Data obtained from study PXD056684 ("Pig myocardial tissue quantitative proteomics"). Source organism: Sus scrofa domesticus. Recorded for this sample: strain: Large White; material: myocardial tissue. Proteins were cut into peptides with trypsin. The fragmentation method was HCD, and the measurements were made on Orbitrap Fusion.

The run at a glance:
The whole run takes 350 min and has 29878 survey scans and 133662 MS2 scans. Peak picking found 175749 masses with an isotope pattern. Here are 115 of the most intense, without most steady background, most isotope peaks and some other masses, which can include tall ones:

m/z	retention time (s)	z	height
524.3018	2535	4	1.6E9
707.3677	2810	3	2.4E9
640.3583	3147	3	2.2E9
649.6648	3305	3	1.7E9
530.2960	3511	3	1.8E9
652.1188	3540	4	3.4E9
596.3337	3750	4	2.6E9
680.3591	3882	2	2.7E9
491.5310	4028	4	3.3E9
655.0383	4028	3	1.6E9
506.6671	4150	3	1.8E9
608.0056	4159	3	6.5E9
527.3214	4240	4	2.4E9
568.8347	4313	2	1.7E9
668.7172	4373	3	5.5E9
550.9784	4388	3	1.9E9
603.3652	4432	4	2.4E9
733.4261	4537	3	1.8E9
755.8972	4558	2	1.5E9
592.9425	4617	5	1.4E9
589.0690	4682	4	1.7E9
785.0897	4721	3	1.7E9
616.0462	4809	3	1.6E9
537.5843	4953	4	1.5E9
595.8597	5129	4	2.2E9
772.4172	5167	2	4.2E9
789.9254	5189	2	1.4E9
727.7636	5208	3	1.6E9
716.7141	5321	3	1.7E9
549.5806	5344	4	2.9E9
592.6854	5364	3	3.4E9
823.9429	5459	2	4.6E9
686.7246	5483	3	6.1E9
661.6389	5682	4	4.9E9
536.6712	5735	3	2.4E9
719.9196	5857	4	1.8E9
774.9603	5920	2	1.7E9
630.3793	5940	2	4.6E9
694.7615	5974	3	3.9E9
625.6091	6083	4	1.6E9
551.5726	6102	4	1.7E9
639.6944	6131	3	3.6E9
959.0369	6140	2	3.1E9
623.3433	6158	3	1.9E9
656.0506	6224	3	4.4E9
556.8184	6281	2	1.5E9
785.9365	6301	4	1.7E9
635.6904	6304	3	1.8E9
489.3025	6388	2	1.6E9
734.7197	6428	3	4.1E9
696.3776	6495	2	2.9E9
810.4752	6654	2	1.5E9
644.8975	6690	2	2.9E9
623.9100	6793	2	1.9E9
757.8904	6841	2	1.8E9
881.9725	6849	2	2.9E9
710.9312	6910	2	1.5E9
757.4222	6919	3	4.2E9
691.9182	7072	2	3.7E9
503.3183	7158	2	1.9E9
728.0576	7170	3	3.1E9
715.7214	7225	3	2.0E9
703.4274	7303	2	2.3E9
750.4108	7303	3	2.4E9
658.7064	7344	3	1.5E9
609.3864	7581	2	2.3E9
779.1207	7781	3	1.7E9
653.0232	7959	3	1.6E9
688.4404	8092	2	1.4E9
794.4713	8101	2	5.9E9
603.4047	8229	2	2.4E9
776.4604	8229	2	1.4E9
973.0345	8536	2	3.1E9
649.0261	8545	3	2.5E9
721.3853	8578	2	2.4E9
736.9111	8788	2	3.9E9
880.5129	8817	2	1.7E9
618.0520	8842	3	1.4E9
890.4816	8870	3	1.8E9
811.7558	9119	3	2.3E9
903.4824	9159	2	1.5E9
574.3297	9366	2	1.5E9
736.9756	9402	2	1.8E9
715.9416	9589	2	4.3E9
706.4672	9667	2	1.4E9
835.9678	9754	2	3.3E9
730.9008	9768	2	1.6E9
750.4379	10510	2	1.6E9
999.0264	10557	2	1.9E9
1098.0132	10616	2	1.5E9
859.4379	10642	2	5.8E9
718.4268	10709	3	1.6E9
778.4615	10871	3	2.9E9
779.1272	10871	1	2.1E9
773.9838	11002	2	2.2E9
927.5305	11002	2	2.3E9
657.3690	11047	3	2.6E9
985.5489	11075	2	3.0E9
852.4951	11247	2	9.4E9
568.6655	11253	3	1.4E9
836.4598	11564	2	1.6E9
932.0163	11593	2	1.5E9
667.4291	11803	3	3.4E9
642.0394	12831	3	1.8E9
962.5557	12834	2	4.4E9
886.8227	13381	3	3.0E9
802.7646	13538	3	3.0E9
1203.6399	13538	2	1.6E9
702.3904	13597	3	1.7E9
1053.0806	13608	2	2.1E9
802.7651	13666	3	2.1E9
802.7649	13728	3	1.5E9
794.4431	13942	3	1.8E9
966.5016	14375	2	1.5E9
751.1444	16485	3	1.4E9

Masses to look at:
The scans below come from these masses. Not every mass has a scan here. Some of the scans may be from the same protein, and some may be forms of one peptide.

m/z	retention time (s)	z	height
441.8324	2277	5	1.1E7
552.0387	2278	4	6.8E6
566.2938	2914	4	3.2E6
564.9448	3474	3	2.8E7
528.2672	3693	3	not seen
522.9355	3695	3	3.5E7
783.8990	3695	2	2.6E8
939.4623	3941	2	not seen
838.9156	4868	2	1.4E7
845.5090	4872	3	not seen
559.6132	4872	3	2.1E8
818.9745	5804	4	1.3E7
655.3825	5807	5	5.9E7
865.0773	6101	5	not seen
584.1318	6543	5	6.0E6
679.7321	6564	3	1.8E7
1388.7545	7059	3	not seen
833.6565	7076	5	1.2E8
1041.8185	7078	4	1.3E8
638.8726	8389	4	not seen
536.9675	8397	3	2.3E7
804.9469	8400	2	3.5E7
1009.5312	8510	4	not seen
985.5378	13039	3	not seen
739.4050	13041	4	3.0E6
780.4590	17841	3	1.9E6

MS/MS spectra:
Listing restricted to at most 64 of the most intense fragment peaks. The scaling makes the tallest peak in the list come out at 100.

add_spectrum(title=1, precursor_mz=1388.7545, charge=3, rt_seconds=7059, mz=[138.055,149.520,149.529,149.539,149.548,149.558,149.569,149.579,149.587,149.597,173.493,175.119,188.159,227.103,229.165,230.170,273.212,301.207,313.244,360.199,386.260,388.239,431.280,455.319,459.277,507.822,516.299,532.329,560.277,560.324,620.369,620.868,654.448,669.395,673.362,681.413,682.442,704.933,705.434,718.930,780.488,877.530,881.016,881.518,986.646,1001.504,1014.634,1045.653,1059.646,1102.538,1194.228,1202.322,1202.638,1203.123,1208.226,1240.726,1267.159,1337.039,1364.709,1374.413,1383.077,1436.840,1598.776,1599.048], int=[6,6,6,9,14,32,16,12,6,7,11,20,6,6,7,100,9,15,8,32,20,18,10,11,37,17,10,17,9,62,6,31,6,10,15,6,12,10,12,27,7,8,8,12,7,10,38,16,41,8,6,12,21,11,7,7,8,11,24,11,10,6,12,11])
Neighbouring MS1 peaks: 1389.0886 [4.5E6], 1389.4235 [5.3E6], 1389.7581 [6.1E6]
Peak labels:
m/z 175.119: y1
m/z 360.199: y3
m/z 560.277: y5
m/z 673.362: y6
m/z 1001.504: y9
m/z 1102.538: y10
m/z 1364.709: y23^2
m/z 301.207: b1
m/z 388.239: b2
m/z 459.277: b3
m/z 560.324: b4
m/z 1014.634: b6
m/z 507.822: b6^2
m/z 1240.726: b8
m/z 620.868: b8^2
m/z 669.395: b9^2
m/z 1436.840: b10
m/z 718.930: b10^2
m/z 881.016: b13^2
m/z 1059.646: b14^2
m/z 1208.226: b17^2
m/z 273.212: a1
m/z 431.280: a3
m/z 532.329: a4
m/z 1383.077: p-17^3
m/z 227.103: PE internal
m/z 455.319: PK(tmt) internal
m/z 681.413: PK(tmt)PE internal
m/z 682.442: PVQK(tmt) internal
m/z 877.530: PK(tmt)PEPV internal
m/z 230.170: tag ion
m/z 881.518: b13^2+i
Peptide: (tmt)-ASATPK(tmt)PEPVPVQK(tmt)PTVTSVC(cam)AETAQELAEGQR [almost certain]
From: PDZ and LIM domain 5 (PDLIM5, A0A8D1KNL1)

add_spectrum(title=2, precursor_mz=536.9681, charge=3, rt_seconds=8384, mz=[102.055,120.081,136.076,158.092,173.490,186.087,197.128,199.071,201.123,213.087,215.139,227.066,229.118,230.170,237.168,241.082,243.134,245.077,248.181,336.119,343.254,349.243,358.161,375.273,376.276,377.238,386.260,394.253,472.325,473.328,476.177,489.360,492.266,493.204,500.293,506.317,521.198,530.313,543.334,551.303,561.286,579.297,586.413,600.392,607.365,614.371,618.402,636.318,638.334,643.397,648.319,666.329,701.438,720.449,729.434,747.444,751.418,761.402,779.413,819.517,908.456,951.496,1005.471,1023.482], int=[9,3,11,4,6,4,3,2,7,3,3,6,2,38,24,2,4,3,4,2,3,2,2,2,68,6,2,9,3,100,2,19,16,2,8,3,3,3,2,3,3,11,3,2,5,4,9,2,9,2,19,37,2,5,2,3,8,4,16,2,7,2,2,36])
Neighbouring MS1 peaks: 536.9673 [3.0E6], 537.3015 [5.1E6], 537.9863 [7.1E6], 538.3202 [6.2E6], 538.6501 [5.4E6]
Peak labels:
m/z 376.276: y1
m/z 473.328: y2
m/z 237.168: y2^2
m/z 586.413: y3
m/z 701.438: y4
m/z 377.238: b1
m/z 492.266: b2
m/z 579.297: b3
m/z 666.329: b4
m/z 779.413: b5
m/z 908.456: b6
m/z 1023.482: b7
m/z 561.286: b3-18
m/z 648.319: b4-18
m/z 761.402: b5-18
m/z 1005.471: b7-18
m/z 349.243: a1
m/z 551.303: a3
m/z 638.334: a4
m/z 751.418: a5
m/z 201.123: SL internal
m/z 215.139: LE-28 internal
m/z 227.066: ED-18 internal
m/z 229.118: DL internal
m/z 243.134: LE internal
m/z 245.077: ED internal
m/z 358.161: LED internal
m/z 102.055: immonium E
m/z 120.081: immonium F
m/z 230.170: tag ion
Peptide: (tmt)-FDSSLEDLPK(tmt) [almost certain]
From: PDZ and LIM domain 5 (PDLIM5, A0A8D1KNL1)

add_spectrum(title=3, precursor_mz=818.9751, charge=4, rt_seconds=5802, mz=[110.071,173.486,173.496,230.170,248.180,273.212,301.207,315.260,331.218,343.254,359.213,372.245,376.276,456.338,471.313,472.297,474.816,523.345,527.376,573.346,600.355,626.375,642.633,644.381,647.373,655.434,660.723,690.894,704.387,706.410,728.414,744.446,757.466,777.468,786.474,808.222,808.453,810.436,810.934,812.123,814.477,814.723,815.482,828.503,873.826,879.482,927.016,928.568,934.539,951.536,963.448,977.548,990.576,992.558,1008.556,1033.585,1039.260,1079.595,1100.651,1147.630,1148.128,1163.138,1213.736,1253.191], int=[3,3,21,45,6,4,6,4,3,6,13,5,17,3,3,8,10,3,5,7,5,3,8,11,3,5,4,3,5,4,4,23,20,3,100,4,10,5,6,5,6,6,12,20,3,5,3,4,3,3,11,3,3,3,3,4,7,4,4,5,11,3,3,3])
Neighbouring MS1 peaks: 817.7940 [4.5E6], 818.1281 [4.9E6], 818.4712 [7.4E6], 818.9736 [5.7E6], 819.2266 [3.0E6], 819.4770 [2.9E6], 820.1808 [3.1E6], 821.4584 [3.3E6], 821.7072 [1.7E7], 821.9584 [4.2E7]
Peak labels:
m/z 376.276: y1
m/z 474.816: y4^2
m/z 690.894: y8^2
m/z 706.410: y12^3
m/z 1253.191: y16^2
m/z 977.548: y20^3
m/z 343.254: b1
m/z 456.338: b2
m/z 527.376: b3
m/z 655.434: b4
m/z 647.373: b10^2
m/z 990.576: b14^2
m/z 660.723: b14^3
m/z 1163.138: b17^2
m/z 315.260: a1
m/z 814.477: p-18^4
m/z 814.723: p-17^4
m/z 110.071: immonium H
m/z 230.170: tag ion
Peptide: (tmt)-ILAQITGTEHLK(tmt)ESETDNTK(tmt)K(tmt) [almost certain]
From: PDZ and LIM domain 5 (PDLIM5, A0A8D1KNL1)
Likely co-fragmented peptide: (tmt)-EITALAPSTM(ox)K(tmt) (2+, m/z 818.47): b2 472.297, b3 573.346, b4 644.381, b5 757.466, b6 828.503, y6 879.482, y7 992.558

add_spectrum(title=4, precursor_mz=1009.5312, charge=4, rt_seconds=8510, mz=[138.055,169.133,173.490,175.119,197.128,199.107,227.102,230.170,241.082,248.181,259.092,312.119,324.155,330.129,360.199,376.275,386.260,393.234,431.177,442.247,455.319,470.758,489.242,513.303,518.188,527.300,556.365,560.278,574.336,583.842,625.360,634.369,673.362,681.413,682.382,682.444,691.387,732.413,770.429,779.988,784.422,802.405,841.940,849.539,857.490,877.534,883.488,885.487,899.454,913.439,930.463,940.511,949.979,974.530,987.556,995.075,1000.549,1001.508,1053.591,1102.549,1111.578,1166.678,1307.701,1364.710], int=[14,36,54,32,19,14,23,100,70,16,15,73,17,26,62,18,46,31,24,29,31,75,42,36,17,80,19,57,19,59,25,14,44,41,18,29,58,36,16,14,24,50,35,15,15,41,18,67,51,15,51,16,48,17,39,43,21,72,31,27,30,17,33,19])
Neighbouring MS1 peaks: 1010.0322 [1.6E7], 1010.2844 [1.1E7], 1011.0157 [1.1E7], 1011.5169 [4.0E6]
Peak labels:
m/z 175.119: y1
m/z 360.199: y3
m/z 489.242: y4
m/z 560.278: y5
m/z 673.362: y6
m/z 802.405: y7
m/z 930.463: y8
m/z 1001.508: y9
m/z 1102.549: y10
m/z 1364.710: y23^2
m/z 885.487: b6
m/z 1111.578: b8
m/z 1307.701: b10
m/z 995.075: b14^2
m/z 913.439: y8-17
m/z 857.490: a6
m/z 324.155: PEP internal
m/z 556.365: K(tmt)PT internal
m/z 682.444: PVQK(tmt) internal
m/z 230.170: tag ion
Peptide: (tmt)-ASATPK(succ)PEPVPVQK(tmt)PTVTSVC(cam)AETAQELAEGQR [about even]
From: PDZ and LIM domain 5 (PDLIM5, A0A8D1KNL1), if the peptide is right

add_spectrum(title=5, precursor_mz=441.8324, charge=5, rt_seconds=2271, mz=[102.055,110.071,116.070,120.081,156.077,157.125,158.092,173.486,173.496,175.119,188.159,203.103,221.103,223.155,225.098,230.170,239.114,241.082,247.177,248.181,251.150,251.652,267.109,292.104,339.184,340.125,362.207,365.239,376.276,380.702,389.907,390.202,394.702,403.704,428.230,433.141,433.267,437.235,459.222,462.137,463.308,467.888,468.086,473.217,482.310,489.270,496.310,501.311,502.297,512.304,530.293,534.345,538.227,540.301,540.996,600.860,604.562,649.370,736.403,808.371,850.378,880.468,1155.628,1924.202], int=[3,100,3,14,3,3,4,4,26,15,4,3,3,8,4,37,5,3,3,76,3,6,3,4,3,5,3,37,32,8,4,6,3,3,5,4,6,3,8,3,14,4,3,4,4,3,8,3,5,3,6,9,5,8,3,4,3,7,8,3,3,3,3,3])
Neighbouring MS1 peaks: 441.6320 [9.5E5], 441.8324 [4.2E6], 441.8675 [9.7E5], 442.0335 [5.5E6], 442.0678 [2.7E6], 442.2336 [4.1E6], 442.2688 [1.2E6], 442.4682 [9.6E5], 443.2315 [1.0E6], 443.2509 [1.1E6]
Peak labels:
m/z 376.276: y1
m/z 463.308: y2
m/z 534.345: y3
m/z 649.370: y4
m/z 736.403: y5
m/z 437.235: y6^2
m/z 223.155: y2-18^2
m/z 428.230: b2-17
m/z 340.125: HSD internal
m/z 538.227: PTHSD internal
m/z 102.055: immonium E
m/z 110.071: immonium H
m/z 120.081: immonium F
m/z 230.170: tag ion
Peptide: (tmt)-NTEFYHIPTHSDASK(tmt) [highly likely]
From: PDZ and LIM domain 5 (PDLIM5, A0A8D1KNL1)

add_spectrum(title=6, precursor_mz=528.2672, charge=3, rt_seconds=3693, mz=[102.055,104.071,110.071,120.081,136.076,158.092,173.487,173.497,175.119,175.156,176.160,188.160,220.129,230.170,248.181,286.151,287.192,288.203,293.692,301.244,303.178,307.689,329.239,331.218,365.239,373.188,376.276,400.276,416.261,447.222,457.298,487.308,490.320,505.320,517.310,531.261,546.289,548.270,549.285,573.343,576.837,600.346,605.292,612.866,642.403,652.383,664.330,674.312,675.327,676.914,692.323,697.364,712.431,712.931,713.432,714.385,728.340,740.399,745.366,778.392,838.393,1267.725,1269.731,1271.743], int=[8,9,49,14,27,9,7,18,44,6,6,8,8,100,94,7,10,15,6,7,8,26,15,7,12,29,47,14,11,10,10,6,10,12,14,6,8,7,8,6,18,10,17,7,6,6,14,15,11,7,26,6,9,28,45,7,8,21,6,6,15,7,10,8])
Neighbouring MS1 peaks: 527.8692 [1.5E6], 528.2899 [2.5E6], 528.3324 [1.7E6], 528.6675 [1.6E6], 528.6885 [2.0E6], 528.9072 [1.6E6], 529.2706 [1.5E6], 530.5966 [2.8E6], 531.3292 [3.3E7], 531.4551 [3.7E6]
Peak labels:
m/z 175.119: y1
m/z 303.178: y2
m/z 416.261: y3
m/z 517.310: y4
m/z 778.392: y6
m/z 287.192: b1
m/z 447.222: b2
m/z 548.270: b3
m/z 605.292: b4
m/z 692.323: b5
m/z 158.092: y1-17
m/z 286.151: y2-17
m/z 600.346: y5-64
m/z 714.385: y6-64
m/z 674.312: b5-18
m/z 664.330: a5
m/z 230.170: tag ion
Peptide: (tmt)-GC(cam)TGSLNM(ox)TLQR [almost certain]
From: PDZ and LIM domain 5 (PDLIM5, A0A8D1KNL1)

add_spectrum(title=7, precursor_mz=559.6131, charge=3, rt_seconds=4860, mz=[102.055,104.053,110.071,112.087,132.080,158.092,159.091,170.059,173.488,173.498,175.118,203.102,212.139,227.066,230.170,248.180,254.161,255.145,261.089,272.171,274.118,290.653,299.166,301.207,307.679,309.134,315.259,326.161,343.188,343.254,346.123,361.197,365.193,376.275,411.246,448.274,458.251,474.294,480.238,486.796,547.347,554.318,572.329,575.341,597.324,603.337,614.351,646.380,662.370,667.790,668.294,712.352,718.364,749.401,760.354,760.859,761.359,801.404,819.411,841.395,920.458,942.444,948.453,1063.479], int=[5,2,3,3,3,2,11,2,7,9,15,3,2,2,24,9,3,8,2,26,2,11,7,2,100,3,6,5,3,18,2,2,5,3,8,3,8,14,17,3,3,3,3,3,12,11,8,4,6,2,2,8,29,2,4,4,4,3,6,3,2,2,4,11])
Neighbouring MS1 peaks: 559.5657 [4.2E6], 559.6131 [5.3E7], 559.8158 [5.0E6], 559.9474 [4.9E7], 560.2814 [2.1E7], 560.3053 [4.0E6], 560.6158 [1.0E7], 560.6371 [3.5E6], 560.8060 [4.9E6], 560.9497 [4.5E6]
Peak labels:
m/z 175.118: y1
m/z 272.171: y2
m/z 614.351: y4
m/z 307.679: y4^2
m/z 365.193: y5^2
m/z 480.238: y7^2
m/z 667.790: y10^2
m/z 343.254: b1
m/z 474.294: b2
m/z 603.337: b3
m/z 718.364: b4
m/z 819.411: b5
m/z 948.453: b6
m/z 1063.479: b7
m/z 158.092: y1-17
m/z 254.161: y2-18
m/z 255.145: y2-17
m/z 411.246: y3-17
m/z 597.324: y4-17
m/z 299.166: y4-17^2
m/z 712.352: y5-17
m/z 841.395: y6-17
m/z 942.444: y7-17
m/z 801.404: b5-18
m/z 315.259: a1
m/z 575.341: a3
m/z 920.458: a6
m/z 261.089: ME internal
m/z 343.188: WR internal
m/z 346.123: EDT internal
m/z 102.055: immonium E
m/z 104.053: immonium M
m/z 112.087: immonium R-17
m/z 159.091: immonium W
m/z 230.170: tag ion
m/z 668.294: y10^2+i
Peptide: (tmt)-LMEDTEDWRPR [almost certain]
From: PDZ and LIM domain 5 (PDLIM5, A0A8D1KNL1)

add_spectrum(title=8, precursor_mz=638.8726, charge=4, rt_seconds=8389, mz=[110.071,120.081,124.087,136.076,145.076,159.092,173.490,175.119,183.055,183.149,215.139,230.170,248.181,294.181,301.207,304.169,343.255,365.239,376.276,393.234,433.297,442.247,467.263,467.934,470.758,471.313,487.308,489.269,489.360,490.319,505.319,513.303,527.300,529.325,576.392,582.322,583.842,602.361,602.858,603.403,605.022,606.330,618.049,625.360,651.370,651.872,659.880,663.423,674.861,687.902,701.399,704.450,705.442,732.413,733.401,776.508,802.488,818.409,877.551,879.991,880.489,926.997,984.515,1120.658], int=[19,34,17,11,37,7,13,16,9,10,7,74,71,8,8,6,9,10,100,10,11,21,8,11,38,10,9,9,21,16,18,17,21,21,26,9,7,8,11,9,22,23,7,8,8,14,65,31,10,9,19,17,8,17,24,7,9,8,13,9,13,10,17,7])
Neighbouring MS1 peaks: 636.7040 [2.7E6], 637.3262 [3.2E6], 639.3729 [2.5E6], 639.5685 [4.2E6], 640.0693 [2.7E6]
Peak labels:
m/z 376.276: y1
m/z 489.360: y2
m/z 576.392: y3
m/z 663.423: y4
m/z 776.508: y5
m/z 877.551: y6
m/z 343.255: b1
m/z 471.313: b2
m/z 529.325: b6^2
m/z 602.858: b7^2
m/z 659.880: b8^2
m/z 733.401: b9^2
m/z 487.308: y7-17^2
m/z 651.370: b8-17^2
m/z 879.991: b12-18^2
m/z 120.081: immonium F
m/z 230.170: tag ion
m/z 880.489: b12-18^2+i
Peptide: (tmt)-LQGGK(tmt)DFNM(ox)PLTISSLK(tmt) [almost certain]
From: PDZ and LIM domain 5 (PDLIM5, A0A8D1KNL1)

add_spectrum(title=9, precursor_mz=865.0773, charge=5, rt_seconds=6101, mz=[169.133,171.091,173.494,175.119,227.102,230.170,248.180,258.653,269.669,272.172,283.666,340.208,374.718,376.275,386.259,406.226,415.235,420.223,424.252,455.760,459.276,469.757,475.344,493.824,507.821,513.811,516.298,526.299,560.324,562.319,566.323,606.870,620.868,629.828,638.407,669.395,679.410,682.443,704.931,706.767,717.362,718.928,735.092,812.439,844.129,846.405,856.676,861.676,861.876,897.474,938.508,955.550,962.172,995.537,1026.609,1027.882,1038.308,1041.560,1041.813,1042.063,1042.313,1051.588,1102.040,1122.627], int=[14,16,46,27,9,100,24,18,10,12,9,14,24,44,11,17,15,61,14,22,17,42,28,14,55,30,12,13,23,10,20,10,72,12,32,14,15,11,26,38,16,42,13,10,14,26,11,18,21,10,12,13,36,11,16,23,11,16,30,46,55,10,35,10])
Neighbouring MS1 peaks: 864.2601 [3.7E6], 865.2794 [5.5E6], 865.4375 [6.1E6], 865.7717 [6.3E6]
Peak labels:
m/z 175.119: y1
m/z 516.298: y4
m/z 258.653: y4^2
m/z 415.235: y7^2
m/z 629.828: y11^2
m/z 420.223: y11^3
m/z 1102.040: y20^2
m/z 962.172: y24^3
m/z 459.276: b3
m/z 560.324: b4
m/z 507.821: b6^2
m/z 620.868: b8^2
m/z 669.395: b9^2
m/z 718.928: b10^2
m/z 706.767: b14^3
m/z 812.439: y7-17
m/z 406.226: y7-18^2
m/z 424.252: VPVQ internal
m/z 682.443: PVQK(tmt) internal
m/z 230.170: tag ion
Peptide: (tmt)-ASATPK(tmt)PEPVPVQK(tmt)PTVTSVC(cam)AETAQELAEGQRR via the M+1 peak [highly likely]
From: PDZ and LIM domain 5 (PDLIM5, A0A8D1KNL1)

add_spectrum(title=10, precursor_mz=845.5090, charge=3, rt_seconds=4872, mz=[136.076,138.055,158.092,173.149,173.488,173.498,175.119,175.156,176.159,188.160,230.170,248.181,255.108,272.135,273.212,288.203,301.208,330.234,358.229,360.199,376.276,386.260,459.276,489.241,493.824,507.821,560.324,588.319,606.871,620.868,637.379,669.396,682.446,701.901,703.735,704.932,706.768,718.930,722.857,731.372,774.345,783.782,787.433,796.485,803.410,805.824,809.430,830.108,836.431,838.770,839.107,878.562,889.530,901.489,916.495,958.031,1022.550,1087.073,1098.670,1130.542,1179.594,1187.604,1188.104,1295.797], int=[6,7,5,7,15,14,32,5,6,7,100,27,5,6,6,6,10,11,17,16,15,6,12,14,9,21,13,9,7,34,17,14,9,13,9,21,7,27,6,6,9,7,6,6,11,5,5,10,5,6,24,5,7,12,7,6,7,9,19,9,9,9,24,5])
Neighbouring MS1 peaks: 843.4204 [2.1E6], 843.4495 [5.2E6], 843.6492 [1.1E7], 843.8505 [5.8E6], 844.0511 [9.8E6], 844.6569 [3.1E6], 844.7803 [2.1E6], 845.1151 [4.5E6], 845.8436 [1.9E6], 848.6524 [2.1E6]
Against scan 1, this peptide measures about 1629.74 Da lighter. Shared peaks include scan 1's b1, b3, b4, b6^2, b8^2, b9^2 and b10^2.
Peak labels:
m/z 1098.670: y8
m/z 301.208: b1
m/z 459.276: b3
m/z 560.324: b4
m/z 507.821: b6^2
m/z 620.868: b8^2
m/z 669.396: b9^2
m/z 718.930: b10^2
m/z 273.212: a1
m/z 230.170: tag ion
Peptide: (tmt)-ASATPK(tmt)PEPVPVQK(tmt)PTVT [highly likely]
From: PDZ and LIM domain 5 (PDLIM5, A0A8D1KNL1)

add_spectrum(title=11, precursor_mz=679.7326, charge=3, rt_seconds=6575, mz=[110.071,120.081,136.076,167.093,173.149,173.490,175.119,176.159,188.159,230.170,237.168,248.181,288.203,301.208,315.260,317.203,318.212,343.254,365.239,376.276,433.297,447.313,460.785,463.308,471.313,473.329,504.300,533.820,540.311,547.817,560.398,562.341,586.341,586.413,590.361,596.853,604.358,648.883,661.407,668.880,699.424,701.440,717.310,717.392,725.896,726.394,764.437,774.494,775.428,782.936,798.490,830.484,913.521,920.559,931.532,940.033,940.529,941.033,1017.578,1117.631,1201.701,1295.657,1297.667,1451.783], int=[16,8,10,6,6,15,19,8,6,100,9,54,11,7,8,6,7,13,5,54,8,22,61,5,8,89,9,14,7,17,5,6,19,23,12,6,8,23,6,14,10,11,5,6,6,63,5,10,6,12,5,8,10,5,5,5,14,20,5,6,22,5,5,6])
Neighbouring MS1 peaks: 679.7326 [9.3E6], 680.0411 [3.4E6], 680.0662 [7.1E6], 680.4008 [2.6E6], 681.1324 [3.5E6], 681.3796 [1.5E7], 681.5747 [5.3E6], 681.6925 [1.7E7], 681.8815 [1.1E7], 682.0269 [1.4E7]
Against scan 2, the neutral mass is about 428.29 Da heavier. Shared peaks include that scan's y1, y2, y2^2, y3 and y4. Shifted by that mass: that scan's b2 to 920.559 (b4 here), b7 to 1451.783 (b9 here).
Peak labels:
m/z 376.276: y1
m/z 473.329: y2
m/z 237.168: y2^2
m/z 586.413: y3
m/z 701.440: y4
m/z 830.484: y5
m/z 1117.631: y8
m/z 301.208: b1
m/z 920.559: b4
m/z 460.785: b4^2
m/z 504.300: b5^2
m/z 547.817: b6^2
m/z 604.358: b7^2
m/z 668.880: b8^2
m/z 1451.783: b9
m/z 726.394: b9^2
m/z 782.936: b10^2
m/z 717.392: b9-18^2
m/z 120.081: immonium F
m/z 230.170: tag ion
Peptide: (tmt)-AK(tmt)FDSSLEDLPK(tmt) [almost certain]
From: PDZ and LIM domain 5 (PDLIM5, A0A8D1KNL1)

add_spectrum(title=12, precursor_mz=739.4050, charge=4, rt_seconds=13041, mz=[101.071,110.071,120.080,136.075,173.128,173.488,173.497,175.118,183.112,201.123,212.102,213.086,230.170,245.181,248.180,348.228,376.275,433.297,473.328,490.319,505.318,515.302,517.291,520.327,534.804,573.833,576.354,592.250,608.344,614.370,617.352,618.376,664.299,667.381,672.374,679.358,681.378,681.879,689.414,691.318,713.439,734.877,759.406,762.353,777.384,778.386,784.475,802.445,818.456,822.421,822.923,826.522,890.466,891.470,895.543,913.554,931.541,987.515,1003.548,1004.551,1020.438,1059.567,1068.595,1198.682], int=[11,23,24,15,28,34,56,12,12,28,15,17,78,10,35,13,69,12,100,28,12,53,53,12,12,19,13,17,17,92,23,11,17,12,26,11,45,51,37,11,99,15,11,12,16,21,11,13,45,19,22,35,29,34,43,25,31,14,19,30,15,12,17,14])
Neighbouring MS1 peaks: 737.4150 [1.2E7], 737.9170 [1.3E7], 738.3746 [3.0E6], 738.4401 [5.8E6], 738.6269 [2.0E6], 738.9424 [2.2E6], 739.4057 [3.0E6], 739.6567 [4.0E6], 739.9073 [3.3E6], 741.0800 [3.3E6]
Peak labels:
m/z 376.275: y1
m/z 490.319: y2
m/z 618.376: y3
m/z 689.414: y4
m/z 818.456: y5
m/z 931.541: y6
m/z 1068.595: y7
m/z 534.804: y7^2
m/z 679.358: y10^2
m/z 822.421: y13^2
m/z 515.302: b3
m/z 614.370: b4
m/z 713.439: b5
m/z 826.522: b6
m/z 913.554: b7
m/z 1198.682: b10
m/z 734.877: y11-17^2
m/z 895.543: b7-18
m/z 101.071: immonium Q
m/z 110.071: immonium H
m/z 230.170: tag ion
m/z 822.923: y13^2+i
Peptide: (tmt)-IGDVVLSIDGISAQGMTHLEAQNK(tmt) [almost certain]
From: PDZ and LIM domain 5 (PDLIM5, A0A8D1KNL1)

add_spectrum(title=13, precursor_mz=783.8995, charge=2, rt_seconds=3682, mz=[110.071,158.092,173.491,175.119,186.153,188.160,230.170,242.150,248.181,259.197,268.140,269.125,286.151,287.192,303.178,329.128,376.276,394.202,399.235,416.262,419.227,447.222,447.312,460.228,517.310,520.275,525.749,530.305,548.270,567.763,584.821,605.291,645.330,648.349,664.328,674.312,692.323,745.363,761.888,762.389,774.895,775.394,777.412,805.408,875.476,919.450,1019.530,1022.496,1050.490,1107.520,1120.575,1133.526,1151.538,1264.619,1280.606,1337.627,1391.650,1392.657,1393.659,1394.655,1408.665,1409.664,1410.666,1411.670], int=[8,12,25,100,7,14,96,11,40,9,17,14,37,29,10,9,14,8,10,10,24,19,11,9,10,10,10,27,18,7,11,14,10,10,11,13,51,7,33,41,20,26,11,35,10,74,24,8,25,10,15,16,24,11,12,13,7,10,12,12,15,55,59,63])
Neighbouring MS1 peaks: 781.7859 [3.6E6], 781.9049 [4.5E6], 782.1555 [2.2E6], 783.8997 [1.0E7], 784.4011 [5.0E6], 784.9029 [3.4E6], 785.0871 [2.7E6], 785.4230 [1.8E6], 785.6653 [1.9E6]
Relative to scan 6, the neutral mass is about 16.00 Da lighter. Shared peaks include scan 6's b2, b3, b4, b5, y1, y2, y3 and y4. Shifted by that mass: that scan's y6 to 762.389.
Peak labels:
m/z 175.119: y1
m/z 303.178: y2
m/z 416.262: y3
m/z 517.310: y4
m/z 648.349: y5
m/z 762.389: y6
m/z 875.476: y7
m/z 1019.530: y9
m/z 1120.575: y10
m/z 1280.606: y11
m/z 287.192: b1
m/z 447.222: b2
m/z 548.270: b3
m/z 605.291: b4
m/z 692.323: b5
m/z 805.408: b6
m/z 919.450: b7
m/z 1050.490: b8
m/z 1151.538: b9
m/z 1264.619: b10
m/z 158.092: y1-17
m/z 286.151: y2-17
m/z 399.235: y3-17
m/z 745.363: y6-17
m/z 674.312: b5-18
m/z 1133.526: b9-18
m/z 259.197: a1
m/z 419.227: a2
m/z 520.275: a3
m/z 664.328: a5
m/z 777.412: a6
m/z 1022.496: a8
m/z 774.895: p-18^2
m/z 775.394: p-17^2
m/z 242.150: LQ internal
m/z 230.170: tag ion
Peptide: (tmt)-GC(cam)TGSLNMTLQR [almost certain]
From: PDZ and LIM domain 5 (PDLIM5, A0A8D1KNL1)

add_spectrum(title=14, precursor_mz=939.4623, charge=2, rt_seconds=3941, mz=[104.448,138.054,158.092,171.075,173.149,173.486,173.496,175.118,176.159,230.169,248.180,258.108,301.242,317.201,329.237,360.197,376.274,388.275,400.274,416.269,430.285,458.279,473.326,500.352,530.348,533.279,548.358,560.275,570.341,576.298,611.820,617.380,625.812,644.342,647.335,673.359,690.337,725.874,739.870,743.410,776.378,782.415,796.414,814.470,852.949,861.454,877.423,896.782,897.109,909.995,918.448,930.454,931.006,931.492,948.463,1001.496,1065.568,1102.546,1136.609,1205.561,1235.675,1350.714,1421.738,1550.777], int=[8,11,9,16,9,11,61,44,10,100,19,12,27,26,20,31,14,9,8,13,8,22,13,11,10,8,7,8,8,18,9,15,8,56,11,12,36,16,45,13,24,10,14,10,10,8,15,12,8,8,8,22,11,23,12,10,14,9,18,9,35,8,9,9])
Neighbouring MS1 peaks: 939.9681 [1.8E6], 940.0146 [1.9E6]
Relative to scan 1, the neutral mass is about 2286.33 Da lighter. Recurring here: scan 1's y1, y3, y5, y6, y9 and y10.
Peak labels:
m/z 175.118: y1
m/z 360.197: y3
m/z 560.275: y5
m/z 673.359: y6
m/z 930.454: y8
m/z 1001.496: y9
m/z 1102.546: y10
m/z 317.201: b1
m/z 416.269: b2
m/z 576.298: b3
m/z 647.335: b4
m/z 776.378: b5
m/z 877.423: b6
m/z 948.463: b7
m/z 1205.561: b9
m/z 158.092: y1-17
m/z 388.275: a2
m/z 258.108: AEG internal
m/z 230.169: tag ion
Peptide: (tmt)-SVC(cam)AETAQELAEGQR [almost certain]
From: PDZ and LIM domain 5 (PDLIM5, A0A8D1KNL1)

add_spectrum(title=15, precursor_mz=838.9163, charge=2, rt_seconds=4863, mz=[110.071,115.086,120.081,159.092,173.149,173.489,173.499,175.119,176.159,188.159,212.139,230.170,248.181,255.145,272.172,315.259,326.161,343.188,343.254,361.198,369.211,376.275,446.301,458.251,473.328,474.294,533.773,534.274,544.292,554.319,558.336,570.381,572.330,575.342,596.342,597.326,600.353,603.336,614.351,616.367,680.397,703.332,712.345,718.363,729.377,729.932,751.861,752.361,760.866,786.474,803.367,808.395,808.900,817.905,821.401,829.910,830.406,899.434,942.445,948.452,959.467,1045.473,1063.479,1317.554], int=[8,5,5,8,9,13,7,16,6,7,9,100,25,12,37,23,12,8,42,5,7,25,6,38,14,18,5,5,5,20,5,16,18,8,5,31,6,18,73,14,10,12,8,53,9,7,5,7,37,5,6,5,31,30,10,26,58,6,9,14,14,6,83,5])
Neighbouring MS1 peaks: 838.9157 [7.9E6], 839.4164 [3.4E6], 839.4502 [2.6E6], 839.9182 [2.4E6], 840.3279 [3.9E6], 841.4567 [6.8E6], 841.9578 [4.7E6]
The same neutral mass as scan 7, in a different charge state and at about the same time. Shared peaks include that scan's b2, b3, b4, b6, b7, y1, y2 and y4.
Peak labels:
m/z 175.119: y1
m/z 272.172: y2
m/z 614.351: y4
m/z 729.377: y5
m/z 959.467: y7
m/z 343.254: b1
m/z 474.294: b2
m/z 603.336: b3
m/z 718.363: b4
m/z 948.452: b6
m/z 1063.479: b7
m/z 703.332: b9^2
m/z 751.861: b10^2
m/z 255.145: y2-17
m/z 596.342: y4-18
m/z 597.326: y4-17
m/z 712.345: y5-17
m/z 942.445: y7-17
m/z 1317.554: y10-17
m/z 1045.473: b7-18
m/z 315.259: a1
m/z 446.301: a2
m/z 575.342: a3
m/z 829.910: p-18^2
m/z 830.406: p-17^2
m/z 343.188: WR internal
m/z 159.092: immonium W
m/z 230.170: tag ion
m/z 752.361: b10^2+i
Peptide: (tmt)-LMEDTEDWRPR [almost certain]
From: PDZ and LIM domain 5 (PDLIM5, A0A8D1KNL1)

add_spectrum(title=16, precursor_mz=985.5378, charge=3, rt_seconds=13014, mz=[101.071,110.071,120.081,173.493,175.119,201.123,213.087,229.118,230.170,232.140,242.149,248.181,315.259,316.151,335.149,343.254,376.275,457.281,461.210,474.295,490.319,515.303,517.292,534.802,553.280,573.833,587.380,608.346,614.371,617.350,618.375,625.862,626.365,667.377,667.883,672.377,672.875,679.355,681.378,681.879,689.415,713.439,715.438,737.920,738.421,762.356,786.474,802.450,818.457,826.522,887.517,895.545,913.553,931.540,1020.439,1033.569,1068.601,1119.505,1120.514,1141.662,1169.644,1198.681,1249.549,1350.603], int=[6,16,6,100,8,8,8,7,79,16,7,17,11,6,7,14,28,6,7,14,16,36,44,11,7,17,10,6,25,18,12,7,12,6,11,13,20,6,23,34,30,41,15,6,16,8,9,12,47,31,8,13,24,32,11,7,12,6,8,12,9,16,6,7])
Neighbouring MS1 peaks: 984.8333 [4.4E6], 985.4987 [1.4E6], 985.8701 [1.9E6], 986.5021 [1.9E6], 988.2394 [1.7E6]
The same neutral mass as scan 12, in a different charge state and at about the same time. Recurring here: that scan's y2, y3, y4, y5, y6, y7, y7^2 and y10^2.
Peak labels:
m/z 376.275: y1
m/z 490.319: y2
m/z 618.375: y3
m/z 689.415: y4
m/z 818.457: y5
m/z 931.540: y6
m/z 1068.601: y7
m/z 534.802: y7^2
m/z 1169.644: y8
m/z 679.355: y10^2
m/z 343.254: b1
m/z 515.303: b3
m/z 614.371: b4
m/z 713.439: b5
m/z 826.522: b6
m/z 913.553: b7
m/z 1141.662: b9
m/z 1198.681: b10
m/z 895.545: b7-18
m/z 315.259: a1
m/z 201.123: LS internal
m/z 229.118: ID internal
m/z 316.151: SID internal
m/z 101.071: immonium Q
m/z 110.071: immonium H
m/z 230.170: tag ion
Peptide: (tmt)-IGDVVLSIDGISAQGMTHLEAQNK(tmt) [almost certain]
From: PDZ and LIM domain 5 (PDLIM5, A0A8D1KNL1)
Likely co-fragmented peptide: (tmt)-K(tmt)MEADLSQLQTEVEEAVQEC(cam)R (3+, m/z 984.50): y1 175.119, y2 335.149, y6 762.356, y8 1020.439, b5 1033.569, y9 1119.505

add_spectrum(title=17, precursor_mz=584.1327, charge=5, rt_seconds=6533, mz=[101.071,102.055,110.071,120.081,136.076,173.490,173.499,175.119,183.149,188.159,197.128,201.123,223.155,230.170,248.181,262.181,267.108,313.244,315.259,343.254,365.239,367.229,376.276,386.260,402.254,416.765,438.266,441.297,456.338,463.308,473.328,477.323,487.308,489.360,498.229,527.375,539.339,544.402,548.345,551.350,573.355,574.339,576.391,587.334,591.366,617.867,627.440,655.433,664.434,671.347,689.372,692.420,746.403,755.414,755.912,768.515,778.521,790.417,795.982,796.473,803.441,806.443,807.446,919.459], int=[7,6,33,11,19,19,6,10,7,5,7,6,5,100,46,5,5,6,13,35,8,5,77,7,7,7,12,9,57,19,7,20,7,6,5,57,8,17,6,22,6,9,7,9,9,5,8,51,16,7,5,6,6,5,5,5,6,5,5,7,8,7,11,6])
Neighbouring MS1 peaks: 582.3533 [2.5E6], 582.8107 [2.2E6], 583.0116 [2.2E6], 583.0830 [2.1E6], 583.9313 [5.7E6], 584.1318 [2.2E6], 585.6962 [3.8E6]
Peak labels:
m/z 376.276: y1
m/z 477.323: y2
m/z 591.366: y3
m/z 807.446: y5
m/z 755.414: y9^2
m/z 343.254: b1
m/z 456.338: b2
m/z 527.375: b3
m/z 655.433: b4
m/z 768.515: b5
m/z 573.355: y3-18
m/z 574.339: y3-17
m/z 689.372: y4-17
m/z 790.417: y5-17
m/z 919.459: y6-17
m/z 746.403: y9-18^2
m/z 803.441: y10-17^2
m/z 315.259: a1
m/z 627.440: a4
m/z 267.108: EH internal
m/z 487.308: K(tmt)E internal
m/z 101.071: immonium Q
m/z 102.055: immonium E
m/z 110.071: immonium H
m/z 230.170: tag ion
m/z 755.912: y9^2+i
Peptide: (tmt)-ILAQITGTEHLK(tmt)ESETDNTK(tmt) via the M+1 peak [almost certain]
From: PDZ and LIM domain 5 (PDLIM5, A0A8D1KNL1)

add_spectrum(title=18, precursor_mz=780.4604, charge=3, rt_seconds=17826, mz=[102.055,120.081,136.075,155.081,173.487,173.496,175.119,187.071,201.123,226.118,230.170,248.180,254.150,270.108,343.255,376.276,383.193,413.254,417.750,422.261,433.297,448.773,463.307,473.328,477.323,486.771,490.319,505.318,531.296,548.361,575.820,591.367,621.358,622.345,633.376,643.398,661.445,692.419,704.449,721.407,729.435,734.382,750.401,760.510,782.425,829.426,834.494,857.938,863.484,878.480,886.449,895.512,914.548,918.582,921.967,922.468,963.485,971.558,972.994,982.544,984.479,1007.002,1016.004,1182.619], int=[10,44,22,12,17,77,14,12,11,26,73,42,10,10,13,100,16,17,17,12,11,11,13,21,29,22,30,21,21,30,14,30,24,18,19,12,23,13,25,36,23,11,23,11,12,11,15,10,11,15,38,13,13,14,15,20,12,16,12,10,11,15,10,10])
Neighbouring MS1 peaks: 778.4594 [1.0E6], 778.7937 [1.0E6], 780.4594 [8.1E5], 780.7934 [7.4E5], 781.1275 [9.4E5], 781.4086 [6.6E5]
Peak labels:
m/z 376.276: y1
m/z 477.323: y2
m/z 548.361: y3
m/z 661.445: y4
m/z 760.510: y5
m/z 918.582: y7
m/z 622.345: b4
m/z 721.407: b5
m/z 834.494: b6
m/z 136.075: immonium Y
m/z 230.170: tag ion
Peptide: (tmt)-YSAAVLSSAAATVSAVLATK(tmt) [highly likely]
From: PDZ and LIM domain 5 (PDLIM5, A0A8D1KNL1)

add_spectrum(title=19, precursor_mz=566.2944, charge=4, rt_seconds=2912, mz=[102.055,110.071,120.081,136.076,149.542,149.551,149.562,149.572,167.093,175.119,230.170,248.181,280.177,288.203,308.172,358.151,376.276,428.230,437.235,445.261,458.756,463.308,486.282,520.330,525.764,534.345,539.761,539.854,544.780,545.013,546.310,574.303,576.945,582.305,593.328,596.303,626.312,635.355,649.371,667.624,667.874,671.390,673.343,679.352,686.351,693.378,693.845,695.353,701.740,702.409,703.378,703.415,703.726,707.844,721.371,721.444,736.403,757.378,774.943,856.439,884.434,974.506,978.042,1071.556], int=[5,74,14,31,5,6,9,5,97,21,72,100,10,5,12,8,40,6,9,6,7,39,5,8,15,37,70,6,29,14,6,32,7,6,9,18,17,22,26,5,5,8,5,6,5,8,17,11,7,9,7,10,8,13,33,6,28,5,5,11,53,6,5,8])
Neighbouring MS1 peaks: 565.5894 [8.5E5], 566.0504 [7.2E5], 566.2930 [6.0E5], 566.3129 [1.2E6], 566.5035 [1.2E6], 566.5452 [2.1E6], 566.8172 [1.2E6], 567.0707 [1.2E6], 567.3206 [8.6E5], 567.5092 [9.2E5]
Against scan 5, the neutral mass is about 57.02 Da heavier. The peaks in common include scan 5's y1, y2, y3, y4, y5 and y6^2.
Peak labels:
m/z 376.276: y1
m/z 463.308: y2
m/z 534.345: y3
m/z 649.371: y4
m/z 736.403: y5
m/z 437.235: y6^2
m/z 974.506: y7
m/z 1071.556: y8
m/z 445.261: b2
m/z 574.303: b3
m/z 721.371: b4
m/z 884.434: b5
m/z 539.761: b6^2
m/z 596.303: b7^2
m/z 695.353: b9^2
m/z 576.945: b12^3
m/z 856.439: y6-17
m/z 428.230: b2-17
m/z 686.351: b9-18^2
m/z 546.310: a3
m/z 693.378: a4
m/z 280.177: H(cam)I-28 internal
m/z 308.172: H(cam)I internal
m/z 358.151: YH(cam) internal
m/z 102.055: immonium E
m/z 110.071: immonium H
m/z 120.081: immonium F
m/z 136.076: immonium Y
m/z 230.170: tag ion
Peptide: (tmt)-NTEFYH(cam)IPTHSDASK(tmt) [highly likely]
From: PDZ and LIM domain 5 (PDLIM5, A0A8D1KNL1)

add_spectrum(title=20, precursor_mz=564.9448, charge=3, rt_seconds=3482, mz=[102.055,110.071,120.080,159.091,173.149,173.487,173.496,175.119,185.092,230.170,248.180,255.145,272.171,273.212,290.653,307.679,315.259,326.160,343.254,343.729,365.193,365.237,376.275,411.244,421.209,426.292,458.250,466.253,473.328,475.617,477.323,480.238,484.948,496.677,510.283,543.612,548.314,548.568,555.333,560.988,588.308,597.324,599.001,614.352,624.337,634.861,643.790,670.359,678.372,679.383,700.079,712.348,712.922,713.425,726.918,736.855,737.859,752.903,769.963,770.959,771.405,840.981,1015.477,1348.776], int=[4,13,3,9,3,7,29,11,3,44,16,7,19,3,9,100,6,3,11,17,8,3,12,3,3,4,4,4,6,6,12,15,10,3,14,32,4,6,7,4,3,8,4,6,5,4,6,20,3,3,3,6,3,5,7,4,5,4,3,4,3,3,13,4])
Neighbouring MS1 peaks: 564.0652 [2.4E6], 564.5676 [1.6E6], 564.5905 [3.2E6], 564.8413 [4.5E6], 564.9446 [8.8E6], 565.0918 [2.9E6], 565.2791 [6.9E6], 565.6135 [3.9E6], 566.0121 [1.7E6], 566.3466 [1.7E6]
Relative to scan 15, the neutral mass is about 15.99 Da heavier. Recurring here: scan 15's b1, y1, y2 and y4.
Peak labels:
m/z 175.119: y1
m/z 272.171: y2
m/z 614.352: y4
m/z 307.679: y4^2
m/z 365.193: y5^2
m/z 480.238: y7^2
m/z 343.254: b1
m/z 255.145: y2-17
m/z 411.244: y3-17
m/z 597.324: y4-17
m/z 712.348: y5-17
m/z 426.292: b2-64
m/z 555.333: b3-64
m/z 670.359: b4-64
m/z 771.405: b5-64
m/z 1015.477: b7-64
m/z 315.259: a1
m/z 543.612: p-64^3
m/z 102.055: immonium E
m/z 159.091: immonium W
m/z 230.170: tag ion
Peptide: (tmt)-LM(ox)EDTEDWRPR [almost certain]
From: PDZ and LIM domain 5 (PDLIM5, A0A8D1KNL1)

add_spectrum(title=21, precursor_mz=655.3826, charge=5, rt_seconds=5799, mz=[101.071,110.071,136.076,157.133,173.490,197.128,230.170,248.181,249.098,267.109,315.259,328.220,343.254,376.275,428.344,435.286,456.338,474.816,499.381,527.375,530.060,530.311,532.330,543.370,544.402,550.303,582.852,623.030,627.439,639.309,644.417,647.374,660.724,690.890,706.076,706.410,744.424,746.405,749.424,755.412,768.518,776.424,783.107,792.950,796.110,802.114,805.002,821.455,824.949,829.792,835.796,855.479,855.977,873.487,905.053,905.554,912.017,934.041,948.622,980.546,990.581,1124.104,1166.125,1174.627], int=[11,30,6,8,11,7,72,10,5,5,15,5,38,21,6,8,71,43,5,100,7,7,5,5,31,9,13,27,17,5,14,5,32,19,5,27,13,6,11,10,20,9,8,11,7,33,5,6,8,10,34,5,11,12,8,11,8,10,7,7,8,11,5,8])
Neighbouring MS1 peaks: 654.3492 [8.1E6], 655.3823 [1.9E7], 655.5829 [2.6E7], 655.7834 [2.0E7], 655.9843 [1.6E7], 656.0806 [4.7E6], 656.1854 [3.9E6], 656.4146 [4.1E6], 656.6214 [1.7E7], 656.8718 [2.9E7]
Same neutral mass as scan 3, in a different charge state and at about the same time. Recurring here: scan 3's b3, b10^2, b14^2, b14^3, y1, y4^2, y8^2 and y12^3.
Peak labels:
m/z 376.275: y1
m/z 948.622: y4
m/z 474.816: y4^2
m/z 532.330: y5^2
m/z 582.852: y6^2
m/z 690.890: y8^2
m/z 755.412: y9^2
m/z 934.041: y10^2
m/z 623.030: y10^3
m/z 706.410: y12^3
m/z 749.424: y13^3
m/z 783.107: y14^3
m/z 802.114: y15^3
m/z 835.796: y16^3
m/z 873.487: y17^3
m/z 343.254: b1
m/z 456.338: b2
m/z 527.375: b3
m/z 768.518: b5
m/z 647.374: b10^2
m/z 990.581: b14^2
m/z 660.724: b14^3
m/z 746.405: y9-18^2
m/z 315.259: a1
m/z 428.344: a2
m/z 499.381: a3
m/z 249.098: EH-18 internal
m/z 267.109: EH internal
m/z 101.071: immonium Q
m/z 110.071: immonium H
m/z 230.170: tag ion
Peptide: (tmt)-ILAQITGTEHLK(tmt)ESETDNTK(tmt)K(tmt) [almost certain]
From: PDZ and LIM domain 5 (PDLIM5, A0A8D1KNL1)

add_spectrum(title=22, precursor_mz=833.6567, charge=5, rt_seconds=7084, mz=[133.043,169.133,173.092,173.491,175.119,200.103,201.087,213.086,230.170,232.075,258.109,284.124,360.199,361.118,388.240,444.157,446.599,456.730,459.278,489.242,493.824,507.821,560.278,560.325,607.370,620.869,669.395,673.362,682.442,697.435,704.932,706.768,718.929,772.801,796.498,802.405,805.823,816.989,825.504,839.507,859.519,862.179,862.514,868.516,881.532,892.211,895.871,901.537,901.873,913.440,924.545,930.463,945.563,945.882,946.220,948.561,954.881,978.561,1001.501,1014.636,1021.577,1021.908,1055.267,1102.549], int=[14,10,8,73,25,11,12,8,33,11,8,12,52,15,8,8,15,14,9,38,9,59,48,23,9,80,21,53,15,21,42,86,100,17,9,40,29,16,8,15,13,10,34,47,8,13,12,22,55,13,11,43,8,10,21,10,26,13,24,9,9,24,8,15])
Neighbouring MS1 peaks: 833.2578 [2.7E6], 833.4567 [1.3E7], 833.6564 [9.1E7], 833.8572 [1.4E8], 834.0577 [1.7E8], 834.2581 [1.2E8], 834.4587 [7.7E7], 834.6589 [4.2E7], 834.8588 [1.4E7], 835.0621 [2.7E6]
The same neutral mass as scan 1, at another charge and at about the same time. The peaks in common include that scan's b9^2, b10^2, y1, y3, y5, y6, y9 and y10.
Peak labels:
m/z 175.119: y1
m/z 360.199: y3
m/z 489.242: y4
m/z 560.278: y5
m/z 673.362: y6
m/z 802.405: y7
m/z 930.463: y8
m/z 1001.501: y9
m/z 1102.549: y10
m/z 388.240: b2
m/z 459.278: b3
m/z 560.325: b4
m/z 1014.636: b6
m/z 507.821: b6^2
m/z 620.869: b8^2
m/z 669.395: b9^2
m/z 718.929: b10^2
m/z 816.989: b12^2
m/z 706.768: b14^3
m/z 772.801: b16^3
m/z 805.823: b17^3
m/z 839.507: b18^3
m/z 868.516: b19^3
m/z 901.537: b20^3
m/z 954.881: b21^3
m/z 978.561: b22^3
m/z 1021.577: b23^3
m/z 1055.267: b24^3
m/z 913.440: y8-17
m/z 456.730: y8-18^2
m/z 173.092: AT internal
m/z 200.103: AQ internal
m/z 201.087: AE internal
m/z 232.075: C(cam)A internal
m/z 258.109: QE internal
m/z 361.118: C(cam)AE internal
m/z 682.442: PVQK(tmt) internal
m/z 133.043: immonium C(cam)
m/z 230.170: tag ion
m/z 901.873: b20^3+i
m/z 1021.908: b23^3+i
Peptide: (tmt)-ASATPK(tmt)PEPVPVQK(tmt)PTVTSVC(cam)AETAQELAEGQR [almost certain]
From: PDZ and LIM domain 5 (PDLIM5, A0A8D1KNL1)

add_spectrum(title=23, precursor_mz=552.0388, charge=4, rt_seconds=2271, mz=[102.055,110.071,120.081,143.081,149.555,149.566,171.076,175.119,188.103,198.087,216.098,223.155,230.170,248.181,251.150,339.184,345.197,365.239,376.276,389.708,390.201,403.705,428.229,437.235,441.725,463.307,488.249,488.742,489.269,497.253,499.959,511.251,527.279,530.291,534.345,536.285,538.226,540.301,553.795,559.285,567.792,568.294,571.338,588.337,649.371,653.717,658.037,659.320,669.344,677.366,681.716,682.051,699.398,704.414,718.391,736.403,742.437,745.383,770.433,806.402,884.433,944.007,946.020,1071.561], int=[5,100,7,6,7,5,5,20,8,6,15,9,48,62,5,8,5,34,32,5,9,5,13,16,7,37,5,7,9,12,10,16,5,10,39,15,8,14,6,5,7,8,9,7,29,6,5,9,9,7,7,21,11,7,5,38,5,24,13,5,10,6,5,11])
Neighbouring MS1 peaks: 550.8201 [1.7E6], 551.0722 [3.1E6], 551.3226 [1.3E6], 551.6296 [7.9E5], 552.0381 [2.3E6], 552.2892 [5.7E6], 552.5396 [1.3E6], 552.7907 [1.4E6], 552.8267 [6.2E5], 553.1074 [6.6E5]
The same neutral mass as scan 5, at another charge and at about the same time. The peaks in common include that scan's y1, y2, y3, y4, y5 and y6^2.
Peak labels:
m/z 376.276: y1
m/z 463.307: y2
m/z 534.345: y3
m/z 649.371: y4
m/z 736.403: y5
m/z 437.235: y6^2
m/z 1071.561: y8
m/z 536.285: y8^2
m/z 884.433: b5
m/z 511.251: b6^2
m/z 567.792: b7^2
m/z 223.155: y2-18^2
m/z 718.391: y5-18
m/z 527.279: y8-18^2
m/z 559.285: b7-17^2
m/z 251.150: HI internal
m/z 538.226: PTHSD internal
m/z 102.055: immonium E
m/z 110.071: immonium H
m/z 120.081: immonium F
m/z 230.170: tag ion
m/z 568.294: b7^2+i
Peptide: (tmt)-NTEFYHIPTHSDASK(tmt) [almost certain]
From: PDZ and LIM domain 5 (PDLIM5, A0A8D1KNL1)

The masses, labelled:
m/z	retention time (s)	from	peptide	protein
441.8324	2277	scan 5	(tmt)-NTEFYHIPTHSDASK(tmt)	PDLIM5
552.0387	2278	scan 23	(tmt)-NTEFYHIPTHSDASK(tmt)	PDLIM5
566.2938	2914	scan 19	(tmt)-NTEFYH(cam)IPTHSDASK(tmt)	PDLIM5
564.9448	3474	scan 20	(tmt)-LM(ox)EDTEDWRPR	PDLIM5
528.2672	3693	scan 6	(tmt)-GC(cam)TGSLNM(ox)TLQR	PDLIM5
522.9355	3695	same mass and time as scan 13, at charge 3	(tmt)-GC(cam)TGSLNMTLQR	PDLIM5
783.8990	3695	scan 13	(tmt)-GC(cam)TGSLNMTLQR	PDLIM5
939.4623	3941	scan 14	(tmt)-SVC(cam)AETAQELAEGQR	PDLIM5
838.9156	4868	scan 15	(tmt)-LMEDTEDWRPR	PDLIM5
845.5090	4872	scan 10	(tmt)-ASATPK(tmt)PEPVPVQK(tmt)PTVT	PDLIM5
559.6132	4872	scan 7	(tmt)-LMEDTEDWRPR	PDLIM5
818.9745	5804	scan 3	(tmt)-ILAQITGTEHLK(tmt)ESETDNTK(tmt)K(tmt)	PDLIM5
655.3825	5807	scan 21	(tmt)-ILAQITGTEHLK(tmt)ESETDNTK(tmt)K(tmt)	PDLIM5
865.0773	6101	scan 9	(tmt)-ASATPK(tmt)PEPVPVQK(tmt)PTVTSVC(cam)AETAQELAEGQRR via the M+1 peak	PDLIM5
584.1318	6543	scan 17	(tmt)-ILAQITGTEHLK(tmt)ESETDNTK(tmt) via the M+1 peak	PDLIM5
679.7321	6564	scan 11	(tmt)-AK(tmt)FDSSLEDLPK(tmt)	PDLIM5
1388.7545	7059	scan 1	(tmt)-ASATPK(tmt)PEPVPVQK(tmt)PTVTSVC(cam)AETAQELAEGQR	PDLIM5
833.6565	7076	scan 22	(tmt)-ASATPK(tmt)PEPVPVQK(tmt)PTVTSVC(cam)AETAQELAEGQR	PDLIM5
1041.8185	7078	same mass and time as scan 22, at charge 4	(tmt)-ASATPK(tmt)PEPVPVQK(tmt)PTVTSVC(cam)AETAQELAEGQR	PDLIM5
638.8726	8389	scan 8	(tmt)-LQGGK(tmt)DFNM(ox)PLTISSLK(tmt)	PDLIM5
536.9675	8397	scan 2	(tmt)-FDSSLEDLPK(tmt)	PDLIM5
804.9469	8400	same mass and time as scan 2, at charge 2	(tmt)-FDSSLEDLPK(tmt)	PDLIM5
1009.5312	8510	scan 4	(tmt)-ASATPK(succ)PEPVPVQK(tmt)PTVTSVC(cam)AETAQELAEGQR (only a guess)	PDLIM5, if the peptide is right
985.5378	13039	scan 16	(tmt)-IGDVVLSIDGISAQGMTHLEAQNK(tmt)	PDLIM5
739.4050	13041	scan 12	(tmt)-IGDVVLSIDGISAQGMTHLEAQNK(tmt)	PDLIM5
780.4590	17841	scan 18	(tmt)-YSAAVLSSAAATVSAVLATK(tmt)	PDLIM5

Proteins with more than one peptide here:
- Scans 1, 2, 3, 5, 6, 7, 8, 9, 10, 11, 12, 13, 14, 15, 16, 17, 18, 19, 20, 21, 22 and 23: 14 peptides of PDZ and LIM domain 5 (PDLIM5, A0A8D1KNL1). These scans cover residues 18-34, 46-69, 72-117, 149-163, 166-176, 187-219 and 273-292 of its 626 residues. Scan 4 may belong here too.